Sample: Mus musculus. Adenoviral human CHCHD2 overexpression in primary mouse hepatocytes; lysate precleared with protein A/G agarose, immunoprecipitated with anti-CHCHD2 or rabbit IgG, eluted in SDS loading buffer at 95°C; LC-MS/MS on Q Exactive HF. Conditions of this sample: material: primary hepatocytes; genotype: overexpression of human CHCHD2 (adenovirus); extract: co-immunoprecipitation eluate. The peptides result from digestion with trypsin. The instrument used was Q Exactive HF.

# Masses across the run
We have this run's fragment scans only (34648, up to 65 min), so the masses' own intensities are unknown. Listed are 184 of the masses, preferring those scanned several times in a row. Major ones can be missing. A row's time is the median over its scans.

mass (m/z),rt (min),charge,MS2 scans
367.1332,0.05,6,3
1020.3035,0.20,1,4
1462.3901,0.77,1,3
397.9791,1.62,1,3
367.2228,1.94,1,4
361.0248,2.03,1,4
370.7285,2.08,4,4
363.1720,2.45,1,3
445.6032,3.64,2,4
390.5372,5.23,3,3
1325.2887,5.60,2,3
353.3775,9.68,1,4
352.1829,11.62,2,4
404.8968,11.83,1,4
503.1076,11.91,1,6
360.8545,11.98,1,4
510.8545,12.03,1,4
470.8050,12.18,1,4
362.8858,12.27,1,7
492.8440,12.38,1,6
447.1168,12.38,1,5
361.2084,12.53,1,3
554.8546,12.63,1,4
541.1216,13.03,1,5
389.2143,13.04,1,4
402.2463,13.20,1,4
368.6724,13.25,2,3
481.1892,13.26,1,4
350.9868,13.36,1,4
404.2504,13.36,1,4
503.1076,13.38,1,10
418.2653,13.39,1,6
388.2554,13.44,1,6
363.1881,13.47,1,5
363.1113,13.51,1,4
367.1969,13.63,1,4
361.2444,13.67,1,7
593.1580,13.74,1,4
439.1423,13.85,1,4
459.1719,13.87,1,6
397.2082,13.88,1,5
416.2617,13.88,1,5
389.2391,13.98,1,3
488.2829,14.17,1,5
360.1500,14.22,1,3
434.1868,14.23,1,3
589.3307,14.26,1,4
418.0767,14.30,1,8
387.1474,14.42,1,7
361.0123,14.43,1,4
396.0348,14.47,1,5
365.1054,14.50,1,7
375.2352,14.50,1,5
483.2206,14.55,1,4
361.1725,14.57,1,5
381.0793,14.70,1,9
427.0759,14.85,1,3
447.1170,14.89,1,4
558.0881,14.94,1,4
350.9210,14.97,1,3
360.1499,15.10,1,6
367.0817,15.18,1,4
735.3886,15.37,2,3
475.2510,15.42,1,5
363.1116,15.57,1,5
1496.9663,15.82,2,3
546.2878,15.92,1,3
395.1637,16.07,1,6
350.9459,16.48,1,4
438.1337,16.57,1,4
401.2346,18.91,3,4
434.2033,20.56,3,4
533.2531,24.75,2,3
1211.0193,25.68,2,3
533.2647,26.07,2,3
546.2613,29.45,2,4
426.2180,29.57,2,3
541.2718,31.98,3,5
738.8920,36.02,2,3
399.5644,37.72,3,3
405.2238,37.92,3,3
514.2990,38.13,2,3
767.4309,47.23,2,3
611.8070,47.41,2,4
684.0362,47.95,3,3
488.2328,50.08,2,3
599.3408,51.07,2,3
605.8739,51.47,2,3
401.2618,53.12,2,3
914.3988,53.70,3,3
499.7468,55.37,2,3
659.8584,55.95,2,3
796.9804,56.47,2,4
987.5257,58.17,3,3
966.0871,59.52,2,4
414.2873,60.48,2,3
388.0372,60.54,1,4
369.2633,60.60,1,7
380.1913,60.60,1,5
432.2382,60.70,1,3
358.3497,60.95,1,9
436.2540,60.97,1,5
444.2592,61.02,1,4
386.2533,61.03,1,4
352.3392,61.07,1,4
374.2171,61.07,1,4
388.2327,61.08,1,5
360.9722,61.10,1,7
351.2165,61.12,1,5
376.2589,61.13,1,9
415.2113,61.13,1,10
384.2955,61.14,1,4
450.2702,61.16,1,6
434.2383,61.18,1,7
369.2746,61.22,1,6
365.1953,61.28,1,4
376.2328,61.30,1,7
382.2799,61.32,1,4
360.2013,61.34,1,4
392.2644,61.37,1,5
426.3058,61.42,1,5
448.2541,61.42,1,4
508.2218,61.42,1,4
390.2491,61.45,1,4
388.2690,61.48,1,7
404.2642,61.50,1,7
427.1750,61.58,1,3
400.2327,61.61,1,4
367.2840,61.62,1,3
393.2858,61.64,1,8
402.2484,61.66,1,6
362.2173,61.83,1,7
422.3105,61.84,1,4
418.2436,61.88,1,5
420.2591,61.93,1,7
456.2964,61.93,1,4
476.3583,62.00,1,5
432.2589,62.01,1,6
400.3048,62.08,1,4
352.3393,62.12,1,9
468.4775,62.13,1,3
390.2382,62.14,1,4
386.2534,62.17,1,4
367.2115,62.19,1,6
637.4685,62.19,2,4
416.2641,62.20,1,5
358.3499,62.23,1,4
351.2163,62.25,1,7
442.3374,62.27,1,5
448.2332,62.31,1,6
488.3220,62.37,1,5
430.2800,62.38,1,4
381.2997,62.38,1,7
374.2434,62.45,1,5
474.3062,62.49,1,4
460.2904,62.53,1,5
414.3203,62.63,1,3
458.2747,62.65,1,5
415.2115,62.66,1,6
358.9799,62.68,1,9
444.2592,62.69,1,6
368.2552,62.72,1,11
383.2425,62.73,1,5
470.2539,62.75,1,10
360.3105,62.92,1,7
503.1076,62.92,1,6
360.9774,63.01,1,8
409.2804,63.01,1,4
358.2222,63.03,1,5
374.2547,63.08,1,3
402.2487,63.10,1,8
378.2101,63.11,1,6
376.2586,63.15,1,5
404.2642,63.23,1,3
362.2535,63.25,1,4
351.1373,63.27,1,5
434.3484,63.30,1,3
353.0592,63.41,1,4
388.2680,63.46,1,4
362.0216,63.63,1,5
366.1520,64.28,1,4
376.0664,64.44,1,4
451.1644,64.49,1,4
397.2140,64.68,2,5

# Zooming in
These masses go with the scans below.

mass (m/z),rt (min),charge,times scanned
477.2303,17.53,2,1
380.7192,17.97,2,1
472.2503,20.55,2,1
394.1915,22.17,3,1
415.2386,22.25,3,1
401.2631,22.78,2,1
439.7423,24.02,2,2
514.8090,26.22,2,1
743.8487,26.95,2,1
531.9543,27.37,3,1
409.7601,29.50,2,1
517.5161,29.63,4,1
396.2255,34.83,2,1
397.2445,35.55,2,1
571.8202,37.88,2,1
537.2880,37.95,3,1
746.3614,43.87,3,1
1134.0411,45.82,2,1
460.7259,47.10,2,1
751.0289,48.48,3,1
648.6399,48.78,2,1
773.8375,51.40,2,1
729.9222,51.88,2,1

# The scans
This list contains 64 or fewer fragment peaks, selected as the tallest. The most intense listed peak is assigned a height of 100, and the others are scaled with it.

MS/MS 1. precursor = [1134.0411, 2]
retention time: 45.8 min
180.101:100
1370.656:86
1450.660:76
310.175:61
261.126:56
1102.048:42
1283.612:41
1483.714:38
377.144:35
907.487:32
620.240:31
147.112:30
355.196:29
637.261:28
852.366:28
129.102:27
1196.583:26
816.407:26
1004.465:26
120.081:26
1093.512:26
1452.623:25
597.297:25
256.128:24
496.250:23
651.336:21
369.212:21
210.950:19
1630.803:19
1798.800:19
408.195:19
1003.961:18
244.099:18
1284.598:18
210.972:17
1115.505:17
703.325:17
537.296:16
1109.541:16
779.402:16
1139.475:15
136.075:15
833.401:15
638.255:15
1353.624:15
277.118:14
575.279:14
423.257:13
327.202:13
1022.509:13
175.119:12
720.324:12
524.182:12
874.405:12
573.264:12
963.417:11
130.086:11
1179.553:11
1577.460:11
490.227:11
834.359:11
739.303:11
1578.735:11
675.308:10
Matches: {"LM(+15.99)FNDFLSSSSDKQNNLYK": 0.99}
Fragment assignments:
y1: 147.112
y2: 310.175
y3: 423.257
y4: 537.296
y5: 651.336
y6: 779.402
y7: 907.487
y8: 1022.509
y9: 1109.541
y10: 1196.583
y11: 1283.612
y12: 1370.656
y13: 1483.714
y14: 1630.803
y17^2+: 1003.961
b2: 261.126
b3: 408.195
b5: 637.261
y1-18: 129.102
y1-17: 130.086
y10-17: 1179.553
y12-17: 1353.624
b5-64: 573.264
b5-17: 620.240
FND internal: 377.144
NDFL internal: 490.227
immonium F: 120.081
immonium Y: 136.075
y17^2+ iso1: 1004.465
Likely also present: IPSAVGYQPTLATDMGTMQER, 2+, precursor 1133.55. Ions: y1 175.119, b4 369.212, y7 852.366, y10 1139.475, y13 1450.660, y16 1798.800

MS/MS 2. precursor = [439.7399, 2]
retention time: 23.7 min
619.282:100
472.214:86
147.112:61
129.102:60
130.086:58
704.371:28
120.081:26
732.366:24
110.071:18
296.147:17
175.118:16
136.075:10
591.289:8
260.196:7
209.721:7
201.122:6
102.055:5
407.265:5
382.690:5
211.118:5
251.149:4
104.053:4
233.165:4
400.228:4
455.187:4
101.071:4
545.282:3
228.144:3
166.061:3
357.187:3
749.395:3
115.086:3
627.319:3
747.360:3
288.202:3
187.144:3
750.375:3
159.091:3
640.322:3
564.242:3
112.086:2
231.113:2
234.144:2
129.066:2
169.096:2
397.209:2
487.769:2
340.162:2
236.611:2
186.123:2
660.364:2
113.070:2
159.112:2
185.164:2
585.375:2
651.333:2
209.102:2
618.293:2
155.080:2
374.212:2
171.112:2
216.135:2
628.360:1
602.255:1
Matches: {"AREDFIK": 0.95}
Fragment assignments:
y1: 147.112
y2: 260.196
y3: 407.265
y5: 651.333
b2: 228.144
b3: 357.187
b4: 472.214
b4^2+: 236.611
b5: 619.282
b6: 732.366
y1-18: 129.102
y1-17: 130.086
b2-17: 211.118
b3-17: 340.162
b4-17: 455.187
b5-17: 602.255
a5: 591.289
a6: 704.371
immonium E: 102.055
immonium R-17: 112.086
immonium F: 120.081

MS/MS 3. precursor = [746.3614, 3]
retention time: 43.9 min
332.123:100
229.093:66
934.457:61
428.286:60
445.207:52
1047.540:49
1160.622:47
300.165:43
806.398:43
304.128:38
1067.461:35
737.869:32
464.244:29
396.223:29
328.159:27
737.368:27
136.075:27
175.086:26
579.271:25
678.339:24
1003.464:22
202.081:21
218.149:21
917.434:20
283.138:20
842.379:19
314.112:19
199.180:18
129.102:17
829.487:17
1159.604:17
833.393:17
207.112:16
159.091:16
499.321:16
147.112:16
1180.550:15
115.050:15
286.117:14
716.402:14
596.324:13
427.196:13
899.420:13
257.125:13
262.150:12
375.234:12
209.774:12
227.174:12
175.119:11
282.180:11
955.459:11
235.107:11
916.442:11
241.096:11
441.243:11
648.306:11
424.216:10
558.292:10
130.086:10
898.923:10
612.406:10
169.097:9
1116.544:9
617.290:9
Matches: {"GGNVLITDTWISM(+15.99)GQEDEKK": 0.90}
Fragment assignments:
y1: 147.112
y7: 833.393
y9: 1067.461
y10: 1180.550
y14^2+: 842.379
y15^2+: 898.923
y16^2+: 955.459
b2: 115.050
b3: 229.093
b4: 328.159
b5: 441.243
y1-18: 129.102
y1-17: 130.086
y9-64: 1003.464
y10-64: 1116.544
b5-17: 424.216
a4: 300.165
immonium W: 159.091
y15^2+ iso1: 899.420

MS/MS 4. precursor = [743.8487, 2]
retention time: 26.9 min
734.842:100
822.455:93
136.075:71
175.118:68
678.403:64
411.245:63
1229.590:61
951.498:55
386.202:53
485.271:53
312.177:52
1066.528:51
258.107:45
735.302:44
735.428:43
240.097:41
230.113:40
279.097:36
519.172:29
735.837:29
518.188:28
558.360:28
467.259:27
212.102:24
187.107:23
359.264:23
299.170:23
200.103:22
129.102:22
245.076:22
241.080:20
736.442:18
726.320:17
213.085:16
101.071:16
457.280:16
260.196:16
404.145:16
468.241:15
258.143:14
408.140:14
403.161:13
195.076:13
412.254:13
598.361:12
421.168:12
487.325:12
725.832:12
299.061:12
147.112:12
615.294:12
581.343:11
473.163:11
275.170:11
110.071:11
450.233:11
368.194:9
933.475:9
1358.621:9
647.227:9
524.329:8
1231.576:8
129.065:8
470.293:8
Matches: {"QEYDEGGPSIVHR": 0.99}
Fragment assignments:
y1: 175.118
y2: 312.177
y3: 411.245
y4: 524.329
y8: 822.455
y9: 951.498
y10: 1066.528
y11: 1229.590
y11^2+: 615.294
y12: 1358.621
b2: 258.107
b3: 421.168
b2-18: 240.097
b2-17: 241.080
b3-18: 403.161
b3-17: 404.145
b4-18: 518.188
b4-17: 519.172
b5-18: 647.227
a1: 101.071
a2: 230.113
p-18^2+: 734.842
GGP internal: 212.102
DE internal: 245.076
YD internal: 279.097
EYD internal: 408.140
immonium H: 110.071
immonium Y: 136.075

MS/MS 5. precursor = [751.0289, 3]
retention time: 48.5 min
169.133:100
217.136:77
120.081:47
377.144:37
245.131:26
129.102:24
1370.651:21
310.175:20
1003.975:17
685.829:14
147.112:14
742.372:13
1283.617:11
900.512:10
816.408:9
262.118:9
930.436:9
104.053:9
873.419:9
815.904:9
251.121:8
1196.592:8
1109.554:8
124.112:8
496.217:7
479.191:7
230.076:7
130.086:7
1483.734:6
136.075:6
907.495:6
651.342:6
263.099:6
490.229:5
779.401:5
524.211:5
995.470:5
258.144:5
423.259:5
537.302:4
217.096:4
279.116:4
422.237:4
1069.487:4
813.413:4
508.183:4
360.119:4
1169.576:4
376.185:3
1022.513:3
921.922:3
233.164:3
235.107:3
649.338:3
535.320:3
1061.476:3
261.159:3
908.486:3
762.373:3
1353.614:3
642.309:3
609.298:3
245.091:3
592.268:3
Compared with scan 1, the neutral mass is about 16.00 Da lighter. The peaks in common include scan 1's y6, y7, y9, y10, y11, y12, y13 and y17^2+.
Matches: {"LMFNDFLSSSSDKQNNLYK": 0.99}
Fragment assignments:
y1: 147.112
y2: 310.175
y3: 423.259
y4: 537.302
y5: 651.342
y6: 779.401
y7: 907.495
y9: 1109.554
y10: 1196.592
y11: 1283.617
y11^2+: 642.309
y12: 1370.651
y12^2+: 685.829
y13: 1483.734
y13^2+: 742.372
y14^2+: 815.904
y15^2+: 873.419
y16^2+: 930.436
y17^2+: 1003.975
y18^2+: 1069.487
b2: 245.131
y1-18: 129.102
y1-17: 130.086
y6-17: 762.373
y12-17: 1353.614
y16-17^2+: 921.922
a2: 217.136
ND internal: 230.076
FL-28 internal: 233.164
DF-28 internal: 235.107
MF-28 internal: 251.121
FL internal: 261.159
FN internal: 262.118
DF internal: 263.099
MF internal: 279.116
DFL internal: 376.185
FND internal: 377.144
NDFL internal: 490.229
MFND internal: 508.183
FNDF internal: 524.211
immonium M: 104.053
immonium F: 120.081
immonium Y: 136.075
y14^2+ iso1: 816.408

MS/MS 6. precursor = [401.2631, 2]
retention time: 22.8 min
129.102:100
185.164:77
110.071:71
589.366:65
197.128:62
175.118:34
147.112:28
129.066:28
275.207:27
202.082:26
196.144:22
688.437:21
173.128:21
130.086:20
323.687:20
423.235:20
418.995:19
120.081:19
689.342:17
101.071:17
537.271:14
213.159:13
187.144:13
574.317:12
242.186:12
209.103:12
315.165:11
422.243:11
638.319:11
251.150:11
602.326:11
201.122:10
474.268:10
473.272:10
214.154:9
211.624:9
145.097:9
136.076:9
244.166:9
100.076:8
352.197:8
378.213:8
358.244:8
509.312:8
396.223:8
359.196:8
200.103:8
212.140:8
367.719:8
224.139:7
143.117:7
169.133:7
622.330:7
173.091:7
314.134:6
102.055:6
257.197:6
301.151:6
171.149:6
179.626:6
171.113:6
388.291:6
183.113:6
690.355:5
Matches: {"LVSNLKK": 0.98}
Fragment assignments:
y1: 147.112
y2: 275.207
y3: 388.291
y5: 589.366
y6: 688.437
b2: 213.159
y1-18: 129.102
y1-17: 130.086
y2-18: 257.197
b4-18: 396.223
b5-18: 509.312
a2: 185.164
VSN internal: 301.151
SNL internal: 315.165

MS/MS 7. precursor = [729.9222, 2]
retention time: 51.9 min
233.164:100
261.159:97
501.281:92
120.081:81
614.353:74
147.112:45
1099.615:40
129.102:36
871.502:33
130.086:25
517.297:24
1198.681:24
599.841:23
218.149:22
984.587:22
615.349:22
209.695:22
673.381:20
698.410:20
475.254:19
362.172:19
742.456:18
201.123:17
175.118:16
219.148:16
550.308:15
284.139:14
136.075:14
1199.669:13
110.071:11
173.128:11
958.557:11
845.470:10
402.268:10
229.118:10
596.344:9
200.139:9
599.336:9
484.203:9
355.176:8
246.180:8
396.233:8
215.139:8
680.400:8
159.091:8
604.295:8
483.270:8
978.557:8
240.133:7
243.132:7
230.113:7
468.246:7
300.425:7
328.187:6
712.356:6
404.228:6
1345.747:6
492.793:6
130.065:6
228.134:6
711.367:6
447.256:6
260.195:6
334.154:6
Matches: {"IFVDIEKLPWAK": 0.99}
Fragment assignments:
y1: 147.112
y2: 218.149
y3: 404.228
y4: 501.281
y6: 742.456
y7: 871.502
y8: 984.587
y8^2+: 492.793
y9: 1099.615
y9^2+: 550.308
y10: 1198.681
y10^2+: 599.841
y11: 1345.747
y11^2+: 673.381
b2: 261.159
b4: 475.254
b7: 845.470
b8: 958.557
y1-18: 129.102
y1-17: 130.086
y2-18: 200.139
y2-17: 201.123
y4-18: 483.270
a2: 233.164
a4: 447.256
IE-28 internal: 215.139
DI internal: 229.118
IE internal: 243.132
PW internal: 284.139
VDI internal: 328.187
PWA internal: 355.176
FVD internal: 362.172
immonium F: 120.081
immonium W: 159.091

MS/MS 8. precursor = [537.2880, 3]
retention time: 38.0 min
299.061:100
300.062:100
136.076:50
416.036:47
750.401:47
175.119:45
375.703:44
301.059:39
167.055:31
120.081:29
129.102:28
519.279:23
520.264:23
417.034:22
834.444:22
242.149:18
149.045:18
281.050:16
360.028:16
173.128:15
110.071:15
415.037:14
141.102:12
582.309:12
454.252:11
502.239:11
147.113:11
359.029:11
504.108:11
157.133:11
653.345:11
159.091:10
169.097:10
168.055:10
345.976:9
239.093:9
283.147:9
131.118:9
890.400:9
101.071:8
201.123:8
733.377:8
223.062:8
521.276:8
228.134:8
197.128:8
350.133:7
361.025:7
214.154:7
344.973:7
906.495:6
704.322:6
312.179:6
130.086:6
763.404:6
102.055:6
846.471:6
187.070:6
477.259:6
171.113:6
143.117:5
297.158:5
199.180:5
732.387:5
Matches: {"EGYLQIGVPAQAAHR": 0.99}
Fragment assignments:
y1: 175.119
y2: 312.179
y4: 454.252
y5: 582.309
y6: 653.345
y7: 750.401
y7^2+: 375.703
y9: 906.495
b2: 187.070
b3: 350.133
y5-17^2+: 283.147
y7-17: 733.377
y14-17^2+: 732.387
a1: 102.055
PAQ internal: 297.158
immonium Q: 101.071
immonium H: 110.071
immonium Y: 136.076

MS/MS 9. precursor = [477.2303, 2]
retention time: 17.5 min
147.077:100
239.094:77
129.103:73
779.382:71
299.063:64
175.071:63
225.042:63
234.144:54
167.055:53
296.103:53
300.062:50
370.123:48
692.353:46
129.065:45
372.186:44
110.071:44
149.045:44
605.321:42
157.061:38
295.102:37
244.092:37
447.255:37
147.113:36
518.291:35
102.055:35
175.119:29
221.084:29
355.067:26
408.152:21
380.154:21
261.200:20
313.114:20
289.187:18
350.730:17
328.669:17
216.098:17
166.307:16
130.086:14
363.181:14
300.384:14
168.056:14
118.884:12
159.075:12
Matches: {"SSSSSASAAAK": 0.99}
Fragment assignments:
y1: 147.113
y3: 289.187
y5: 447.255
y6: 518.291
y7: 605.321
y8: 692.353
y9: 779.382
b2: 175.071
y1-18: 129.103
y1-17: 130.086
b2-18: 157.061
b3-18: 244.092
a2: 147.077

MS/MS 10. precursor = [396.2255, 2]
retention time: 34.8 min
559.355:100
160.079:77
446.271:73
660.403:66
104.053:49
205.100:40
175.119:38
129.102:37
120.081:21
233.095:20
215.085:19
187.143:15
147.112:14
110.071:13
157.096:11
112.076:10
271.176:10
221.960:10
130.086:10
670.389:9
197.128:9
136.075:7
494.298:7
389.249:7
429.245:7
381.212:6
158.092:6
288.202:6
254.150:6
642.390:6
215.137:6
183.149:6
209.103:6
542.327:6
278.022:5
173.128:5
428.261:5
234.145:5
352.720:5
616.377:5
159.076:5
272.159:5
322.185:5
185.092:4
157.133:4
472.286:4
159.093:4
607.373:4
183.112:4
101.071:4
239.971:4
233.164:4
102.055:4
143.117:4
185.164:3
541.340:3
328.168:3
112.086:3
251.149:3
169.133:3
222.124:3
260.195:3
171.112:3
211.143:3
Matches: {"MTLGTLR": 0.99}
Fragment assignments:
y1: 175.119
y2: 288.202
y3: 389.249
y4: 446.271
y5: 559.355
y6: 660.403
b2: 233.095
y1-17: 158.092
y2-17: 271.176
y4-18: 428.261
y4-17: 429.245
y5-18: 541.340
y5-17: 542.327
y6-18: 642.390
b2-18: 215.085
b3-18: 328.168
a2: 205.100
LG-28 internal: 143.117
GT internal: 159.076
LG internal: 171.112
TL-28 internal: 187.143
TL-18 internal: 197.128
TL internal: 215.137
TLG-18 internal: 254.150
TLG internal: 272.159
immonium M: 104.053
immonium R-17: 112.086

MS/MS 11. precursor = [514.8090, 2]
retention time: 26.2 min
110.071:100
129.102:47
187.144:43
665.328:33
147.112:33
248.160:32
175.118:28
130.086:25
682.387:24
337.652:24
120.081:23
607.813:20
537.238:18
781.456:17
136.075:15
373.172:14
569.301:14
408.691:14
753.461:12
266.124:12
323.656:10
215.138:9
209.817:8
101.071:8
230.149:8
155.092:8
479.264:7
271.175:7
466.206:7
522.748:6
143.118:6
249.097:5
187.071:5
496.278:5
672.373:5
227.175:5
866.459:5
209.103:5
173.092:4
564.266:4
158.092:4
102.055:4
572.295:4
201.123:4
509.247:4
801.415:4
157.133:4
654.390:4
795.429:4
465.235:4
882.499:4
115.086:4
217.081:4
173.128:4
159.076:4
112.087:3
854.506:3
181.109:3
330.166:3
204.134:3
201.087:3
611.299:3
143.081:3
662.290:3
Matches: {"SRVPELVTK": 0.98}
Fragment assignments:
y1: 147.112
y2: 248.160
b5: 569.301
b6: 682.387
b7: 781.456
b8: 882.499
y1-18: 129.102
y1-17: 130.086
y2-18: 230.149
a6: 654.390
a7: 753.461
a8: 854.506
immonium E: 102.055
immonium R-17: 112.087

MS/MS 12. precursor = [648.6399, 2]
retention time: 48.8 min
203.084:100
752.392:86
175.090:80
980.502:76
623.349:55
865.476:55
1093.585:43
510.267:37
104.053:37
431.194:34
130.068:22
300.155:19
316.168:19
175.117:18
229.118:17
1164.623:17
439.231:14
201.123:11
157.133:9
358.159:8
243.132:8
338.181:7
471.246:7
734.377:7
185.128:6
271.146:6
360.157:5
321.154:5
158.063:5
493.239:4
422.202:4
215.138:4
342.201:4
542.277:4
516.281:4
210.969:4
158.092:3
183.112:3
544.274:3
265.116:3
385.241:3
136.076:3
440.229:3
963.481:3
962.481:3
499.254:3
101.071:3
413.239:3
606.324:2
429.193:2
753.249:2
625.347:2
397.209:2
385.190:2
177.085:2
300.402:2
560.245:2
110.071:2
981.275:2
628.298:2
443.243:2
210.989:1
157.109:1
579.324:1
Matches: none found
Part of the spectrum fits: MALDIEIATYR, 2+, precursor 648.34. Ions: y1 175.117, b2 203.084, b3 316.168, y2 338.181, b4 431.194, y3 439.231, y4 510.267, y5 623.349, y6 752.392, y7 865.476, y8 980.502, y9 1093.585, y10 1164.623

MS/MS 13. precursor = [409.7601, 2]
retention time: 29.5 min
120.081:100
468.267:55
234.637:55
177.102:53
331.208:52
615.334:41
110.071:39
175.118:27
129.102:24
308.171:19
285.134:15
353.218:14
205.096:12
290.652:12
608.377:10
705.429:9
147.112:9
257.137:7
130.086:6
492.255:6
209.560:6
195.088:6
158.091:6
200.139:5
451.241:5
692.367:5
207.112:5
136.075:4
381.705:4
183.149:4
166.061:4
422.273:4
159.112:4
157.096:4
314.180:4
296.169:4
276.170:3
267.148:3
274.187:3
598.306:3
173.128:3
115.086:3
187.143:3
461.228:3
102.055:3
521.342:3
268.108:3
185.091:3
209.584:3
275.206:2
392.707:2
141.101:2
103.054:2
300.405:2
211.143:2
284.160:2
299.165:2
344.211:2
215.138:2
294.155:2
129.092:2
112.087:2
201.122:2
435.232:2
Matches: {"LPSVFKK": 0.99}
Fragment assignments:
y1: 147.112
y2: 275.206
y3: 422.273
y4: 521.342
y5: 608.377
y6: 705.429
y6^2+: 353.218
b2: 211.143
y1-18: 129.102
y1-17: 130.086
y6-18^2+: 344.211
a2: 183.149
PSV internal: 284.160
immonium F: 120.081

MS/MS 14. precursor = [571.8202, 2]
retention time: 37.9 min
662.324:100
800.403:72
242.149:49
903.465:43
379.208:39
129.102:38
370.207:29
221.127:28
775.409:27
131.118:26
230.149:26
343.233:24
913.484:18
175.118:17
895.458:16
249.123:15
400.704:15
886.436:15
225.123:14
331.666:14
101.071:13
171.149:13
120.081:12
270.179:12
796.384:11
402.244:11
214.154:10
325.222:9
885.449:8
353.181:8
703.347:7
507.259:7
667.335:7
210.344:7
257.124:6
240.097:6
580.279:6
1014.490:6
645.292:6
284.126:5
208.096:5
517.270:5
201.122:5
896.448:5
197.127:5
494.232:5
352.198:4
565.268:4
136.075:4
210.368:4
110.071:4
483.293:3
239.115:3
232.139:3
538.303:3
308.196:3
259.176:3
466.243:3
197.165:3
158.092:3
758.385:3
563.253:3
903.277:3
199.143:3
Matches: {"TKLPWDAVGR": 0.99}
Fragment assignments:
y1: 175.118
y2: 232.139
y4: 402.244
y5: 517.270
y6: 703.347
y7: 800.403
y7^2+: 400.704
y8: 913.484
b2: 230.149
b3: 343.233
y1-17: 158.092
b3-18: 325.222
Likely also present: LQQLPADFGR, 2+, precursor 572.81. Ions: b2 242.149, b3 370.207, y3 379.208, b4 483.293, y4 494.232, y5 565.268, y6 662.324, y7 775.409, y8 903.465

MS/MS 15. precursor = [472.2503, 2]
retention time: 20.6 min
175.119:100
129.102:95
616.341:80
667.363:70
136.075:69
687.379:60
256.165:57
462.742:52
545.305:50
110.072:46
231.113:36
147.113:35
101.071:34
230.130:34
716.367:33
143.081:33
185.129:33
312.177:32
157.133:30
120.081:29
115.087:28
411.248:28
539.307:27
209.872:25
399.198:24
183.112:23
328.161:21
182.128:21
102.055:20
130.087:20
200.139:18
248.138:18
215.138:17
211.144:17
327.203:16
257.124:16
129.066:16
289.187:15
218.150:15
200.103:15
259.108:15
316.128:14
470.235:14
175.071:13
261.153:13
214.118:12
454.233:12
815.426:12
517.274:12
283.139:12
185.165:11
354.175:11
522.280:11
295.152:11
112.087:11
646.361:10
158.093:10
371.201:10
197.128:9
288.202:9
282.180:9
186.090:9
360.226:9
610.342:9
Matches: {"QFGAQVHR with an M+1 precursor": 0.90, "QQAAGALER": 0.05}
The evidence is split between these peptides.
Fragment assignments (best match):
y1: 175.119
y2: 312.177
y3: 411.248
y4: 539.307
y5: 610.342
y6: 667.363
y1-17: 158.093
y2-17: 295.152
y4-17: 522.280
b2-17: 259.108
b3-17: 316.128
a1: 101.071
a2: 248.138
p-18^2+: 462.742
GAQ internal: 257.124
immonium H: 110.072
immonium R-17: 112.087
immonium F: 120.081
Likely also present: AALAAGGAAAAK, 2+, precursor 471.77. Ions: b2 143.081, y1 147.113, y2 218.150, b3 256.165, y3 289.187, b4 327.203, y4 360.226, y7 545.305, y8 616.341, y9 687.379

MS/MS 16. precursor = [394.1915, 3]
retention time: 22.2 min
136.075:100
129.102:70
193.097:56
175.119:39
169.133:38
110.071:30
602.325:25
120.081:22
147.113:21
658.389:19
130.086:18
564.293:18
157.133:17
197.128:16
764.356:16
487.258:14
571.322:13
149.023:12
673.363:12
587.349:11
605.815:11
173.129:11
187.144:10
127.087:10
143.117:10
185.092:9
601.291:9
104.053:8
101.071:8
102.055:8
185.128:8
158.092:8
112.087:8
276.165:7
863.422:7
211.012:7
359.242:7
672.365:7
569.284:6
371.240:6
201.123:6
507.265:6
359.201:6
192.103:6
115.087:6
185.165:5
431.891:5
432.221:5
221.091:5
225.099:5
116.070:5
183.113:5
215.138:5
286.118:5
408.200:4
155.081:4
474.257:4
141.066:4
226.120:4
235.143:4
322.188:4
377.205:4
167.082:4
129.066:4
Matches: {"GYPVYSHTEK": 0.99}
Fragment assignments:
y1: 147.113
y3: 377.205
y5: 601.291
y6: 764.356
y7: 863.422
y7^2+: 432.221
b2: 221.091
y1-18: 129.102
y1-17: 130.086
a2: 193.097
immonium E: 102.055
immonium H: 110.071
immonium Y: 136.075

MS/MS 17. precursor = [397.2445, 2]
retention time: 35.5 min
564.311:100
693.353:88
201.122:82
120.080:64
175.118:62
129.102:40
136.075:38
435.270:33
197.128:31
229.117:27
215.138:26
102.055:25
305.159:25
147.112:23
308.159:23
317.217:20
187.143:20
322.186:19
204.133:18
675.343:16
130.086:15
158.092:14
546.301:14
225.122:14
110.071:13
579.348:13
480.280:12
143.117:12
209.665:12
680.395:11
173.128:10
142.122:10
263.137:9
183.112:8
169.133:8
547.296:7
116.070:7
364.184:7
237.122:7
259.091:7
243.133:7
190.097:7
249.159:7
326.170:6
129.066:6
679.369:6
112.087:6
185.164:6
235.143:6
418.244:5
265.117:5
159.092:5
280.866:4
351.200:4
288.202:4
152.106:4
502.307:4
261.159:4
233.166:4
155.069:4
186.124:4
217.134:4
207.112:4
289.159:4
Matches: {"LTVYLGK": 0.95}
Fragment assignments:
y1: 147.112
y2: 204.133
y3: 317.217
y4: 480.280
y5: 579.348
y6: 680.395
b2: 215.138
y1-18: 129.102
y1-17: 130.086
y2-18: 186.124
b2-18: 197.128
a2: 187.143
TVY internal: 364.184
immonium Y: 136.075

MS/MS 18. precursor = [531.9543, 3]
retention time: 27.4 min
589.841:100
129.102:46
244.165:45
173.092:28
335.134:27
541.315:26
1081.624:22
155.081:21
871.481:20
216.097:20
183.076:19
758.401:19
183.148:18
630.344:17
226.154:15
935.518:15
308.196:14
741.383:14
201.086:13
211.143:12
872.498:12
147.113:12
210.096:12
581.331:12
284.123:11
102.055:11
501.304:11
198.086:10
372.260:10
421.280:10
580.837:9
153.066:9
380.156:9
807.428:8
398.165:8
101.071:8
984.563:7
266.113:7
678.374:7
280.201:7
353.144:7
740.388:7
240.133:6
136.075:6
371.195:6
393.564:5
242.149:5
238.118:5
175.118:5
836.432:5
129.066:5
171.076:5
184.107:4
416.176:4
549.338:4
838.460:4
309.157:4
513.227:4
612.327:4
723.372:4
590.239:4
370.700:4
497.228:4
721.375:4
Matches: {"EATNPPIIQEEKPK": 0.99}
Fragment assignments:
y1: 147.113
y2: 244.165
y3: 372.260
y4: 501.304
y5: 630.344
y6: 758.401
y7: 871.481
y8: 984.563
y9: 1081.624
y9^2+: 541.315
y10^2+: 589.841
b2: 201.086
b4: 416.176
b5: 513.227
b7: 723.372
y1-18: 129.102
y2-18: 226.154
y4-18^2+: 242.149
y5-18: 612.327
y6-18: 740.388
y6-17: 741.383
y6-18^2+: 370.700
y6-17^2+: 371.195
y10-18^2+: 580.837
y10-17^2+: 581.331
b2-18: 183.076
b3-18: 284.123
b4-18: 398.165
a1: 102.055
a2: 173.092
PI-28 internal: 183.148
TN-18 internal: 198.086
PI internal: 211.143
TN internal: 216.097
PPI internal: 308.196
NPP internal: 309.157
PPII internal: 421.280
PPIIQ internal: 549.338
immonium Q: 101.071

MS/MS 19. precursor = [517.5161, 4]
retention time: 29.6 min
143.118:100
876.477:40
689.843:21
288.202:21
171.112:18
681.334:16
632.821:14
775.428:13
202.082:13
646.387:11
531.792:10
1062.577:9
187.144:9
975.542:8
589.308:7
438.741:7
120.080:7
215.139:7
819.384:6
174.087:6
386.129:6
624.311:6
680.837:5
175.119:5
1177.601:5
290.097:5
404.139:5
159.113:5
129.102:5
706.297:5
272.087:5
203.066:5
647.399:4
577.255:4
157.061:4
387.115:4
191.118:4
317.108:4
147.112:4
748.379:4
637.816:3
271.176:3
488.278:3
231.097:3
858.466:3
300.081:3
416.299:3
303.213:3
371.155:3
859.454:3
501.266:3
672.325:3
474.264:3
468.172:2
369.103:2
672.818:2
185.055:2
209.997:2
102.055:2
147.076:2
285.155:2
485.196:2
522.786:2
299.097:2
Matches: {"TTQVPQYILDDFIQNDR with an M+1 precursor": 0.20, "LTVRAGGEESRHGDGAEGLR": 0.15, "other": 0.65}
The evidence is split between these peptides.
Fragment assignments (best match):
y1: 175.119
immonium F: 120.080

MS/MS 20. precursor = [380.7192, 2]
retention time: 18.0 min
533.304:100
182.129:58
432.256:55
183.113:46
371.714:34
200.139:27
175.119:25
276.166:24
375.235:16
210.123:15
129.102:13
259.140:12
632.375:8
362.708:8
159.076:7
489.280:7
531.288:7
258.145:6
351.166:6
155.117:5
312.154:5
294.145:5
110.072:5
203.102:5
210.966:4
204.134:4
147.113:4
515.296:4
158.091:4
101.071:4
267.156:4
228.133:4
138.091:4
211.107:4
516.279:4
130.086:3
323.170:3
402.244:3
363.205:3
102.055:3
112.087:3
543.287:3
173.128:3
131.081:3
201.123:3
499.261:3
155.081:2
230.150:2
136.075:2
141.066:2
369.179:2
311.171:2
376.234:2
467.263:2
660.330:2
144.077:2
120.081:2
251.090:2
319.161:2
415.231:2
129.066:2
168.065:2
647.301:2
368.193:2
Matches: {"QVTGVTR": 0.99}
Fragment assignments:
y1: 175.119
y2: 276.166
y3: 375.235
y4: 432.256
y5: 533.304
y5^2+: 267.156
y6: 632.375
b2: 228.133
y1-17: 158.091
y2-17: 259.140
y4-17: 415.231
y5-18: 515.296
y5-17: 516.279
b2-18: 210.123
b2-17: 211.107
b3-18: 311.171
b3-17: 312.154
b4-18: 368.193
b4-17: 369.179
b5-18: 467.263
a1: 101.071
a2: 200.139
p-18^2+: 371.714
TG-28 internal: 131.081
TG-18 internal: 141.066
TG internal: 159.076
VT-28 internal: 173.128
VT-18 internal: 183.113
VT internal: 201.123
VTG internal: 258.145
immonium R-17: 112.087

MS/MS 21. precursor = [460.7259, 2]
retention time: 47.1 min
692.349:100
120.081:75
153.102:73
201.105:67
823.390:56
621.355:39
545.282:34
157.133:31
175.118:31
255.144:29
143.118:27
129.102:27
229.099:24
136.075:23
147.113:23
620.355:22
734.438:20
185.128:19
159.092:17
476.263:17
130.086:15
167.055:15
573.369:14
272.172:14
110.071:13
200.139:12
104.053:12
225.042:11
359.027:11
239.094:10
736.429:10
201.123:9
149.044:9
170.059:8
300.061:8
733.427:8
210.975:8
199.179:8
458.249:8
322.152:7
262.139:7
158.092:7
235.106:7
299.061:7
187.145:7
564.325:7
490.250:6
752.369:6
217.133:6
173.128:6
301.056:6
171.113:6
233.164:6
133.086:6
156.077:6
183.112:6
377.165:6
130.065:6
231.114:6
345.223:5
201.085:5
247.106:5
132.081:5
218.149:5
Matches: {"PMFSWPR": 0.99}
Fragment assignments:
y1: 175.118
y2: 272.172
y3: 458.249
y4: 545.282
y5: 692.349
y6: 823.390
b2: 229.099
y1-17: 158.092
y2-17: 255.144
a2: 201.105
FS internal: 235.106
immonium M: 104.053
immonium F: 120.081
immonium W: 159.092

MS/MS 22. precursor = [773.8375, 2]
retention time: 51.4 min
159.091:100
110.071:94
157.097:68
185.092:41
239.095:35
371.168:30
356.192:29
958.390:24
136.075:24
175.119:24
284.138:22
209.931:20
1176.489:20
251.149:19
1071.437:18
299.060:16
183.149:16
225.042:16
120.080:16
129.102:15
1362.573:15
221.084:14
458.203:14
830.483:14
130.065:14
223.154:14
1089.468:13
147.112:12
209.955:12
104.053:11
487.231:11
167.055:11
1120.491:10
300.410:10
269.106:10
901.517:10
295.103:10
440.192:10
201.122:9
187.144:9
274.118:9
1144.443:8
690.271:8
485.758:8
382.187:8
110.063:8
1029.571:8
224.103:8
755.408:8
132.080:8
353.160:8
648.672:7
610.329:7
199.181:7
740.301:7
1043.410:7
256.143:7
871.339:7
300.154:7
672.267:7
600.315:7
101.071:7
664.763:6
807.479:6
Matches: {"SPWSMDENLMHIS": 0.99}
Fragment assignments:
y3: 356.192
y4: 487.231
y5: 600.315
y9: 1089.468
y10: 1176.489
y11: 1362.573
b2: 185.092
b3: 371.168
b4: 458.203
b11^2+: 664.763
y2-18: 201.122
b3-18: 353.160
b4-18: 440.192
b9-17: 1043.410
a2: 157.097
HI-28 internal: 223.154
HI internal: 251.149
PW-28 internal: 256.143
MH internal: 269.106
WS internal: 274.118
PW internal: 284.138
LMH internal: 382.187
immonium M: 104.053
immonium H: 110.071
immonium W: 159.091

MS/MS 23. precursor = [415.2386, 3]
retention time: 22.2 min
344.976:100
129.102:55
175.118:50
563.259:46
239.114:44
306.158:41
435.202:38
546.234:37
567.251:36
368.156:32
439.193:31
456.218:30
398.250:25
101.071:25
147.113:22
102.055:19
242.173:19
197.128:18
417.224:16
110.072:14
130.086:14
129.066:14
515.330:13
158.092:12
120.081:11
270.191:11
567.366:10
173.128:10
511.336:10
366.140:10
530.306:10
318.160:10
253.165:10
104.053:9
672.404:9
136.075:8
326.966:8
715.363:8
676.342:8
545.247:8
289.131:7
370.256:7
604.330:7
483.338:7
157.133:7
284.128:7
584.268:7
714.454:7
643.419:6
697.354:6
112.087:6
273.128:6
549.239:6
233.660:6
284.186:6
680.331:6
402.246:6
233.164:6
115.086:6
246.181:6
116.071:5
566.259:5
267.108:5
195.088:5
Matches: {"LRQIEEQTVK": 0.90}
Fragment assignments:
y1: 147.113
y2: 246.181
y5: 604.330
b2: 270.191
b3: 398.250
b4: 511.336
y1-18: 129.102
y1-17: 130.086
y6-18: 715.363
b2-17: 253.165
a3: 370.256
a4: 483.338
immonium Q: 101.071
immonium E: 102.055
immonium R-17: 112.087
Likely also present: THEAQIQEMR, 3+, precursor 414.87. Ions: y1 175.118, b2 239.114, y2 306.158, b3 368.156, y3 435.202, b4 439.193, y4 563.259, b5 567.251, y5 676.342, b6 680.331

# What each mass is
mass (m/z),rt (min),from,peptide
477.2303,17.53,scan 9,SSSSSASAAAK
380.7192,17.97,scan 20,QVTGVTR
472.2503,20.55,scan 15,QFGAQVHR with an M+1 precursor
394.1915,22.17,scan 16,GYPVYSHTEK
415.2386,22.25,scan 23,LRQIEEQTVK
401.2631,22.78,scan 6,LVSNLKK
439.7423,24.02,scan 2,AREDFIK
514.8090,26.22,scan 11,SRVPELVTK
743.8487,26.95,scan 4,QEYDEGGPSIVHR
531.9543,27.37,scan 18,EATNPPIIQEEKPK
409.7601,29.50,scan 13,LPSVFKK
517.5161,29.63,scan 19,TTQVPQYILDDFIQNDR with an M+1 precursor (only a guess)
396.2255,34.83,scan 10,MTLGTLR
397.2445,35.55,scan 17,LTVYLGK
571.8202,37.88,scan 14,TKLPWDAVGR
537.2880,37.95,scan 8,EGYLQIGVPAQAAHR
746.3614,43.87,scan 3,GGNVLITDTWISM(+15.99)GQEDEKK
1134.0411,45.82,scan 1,LM(+15.99)FNDFLSSSSDKQNNLYK
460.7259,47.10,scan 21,PMFSWPR
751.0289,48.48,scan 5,LMFNDFLSSSSDKQNNLYK
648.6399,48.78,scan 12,no label
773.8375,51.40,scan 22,SPWSMDENLMHIS
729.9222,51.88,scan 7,IFVDIEKLPWAK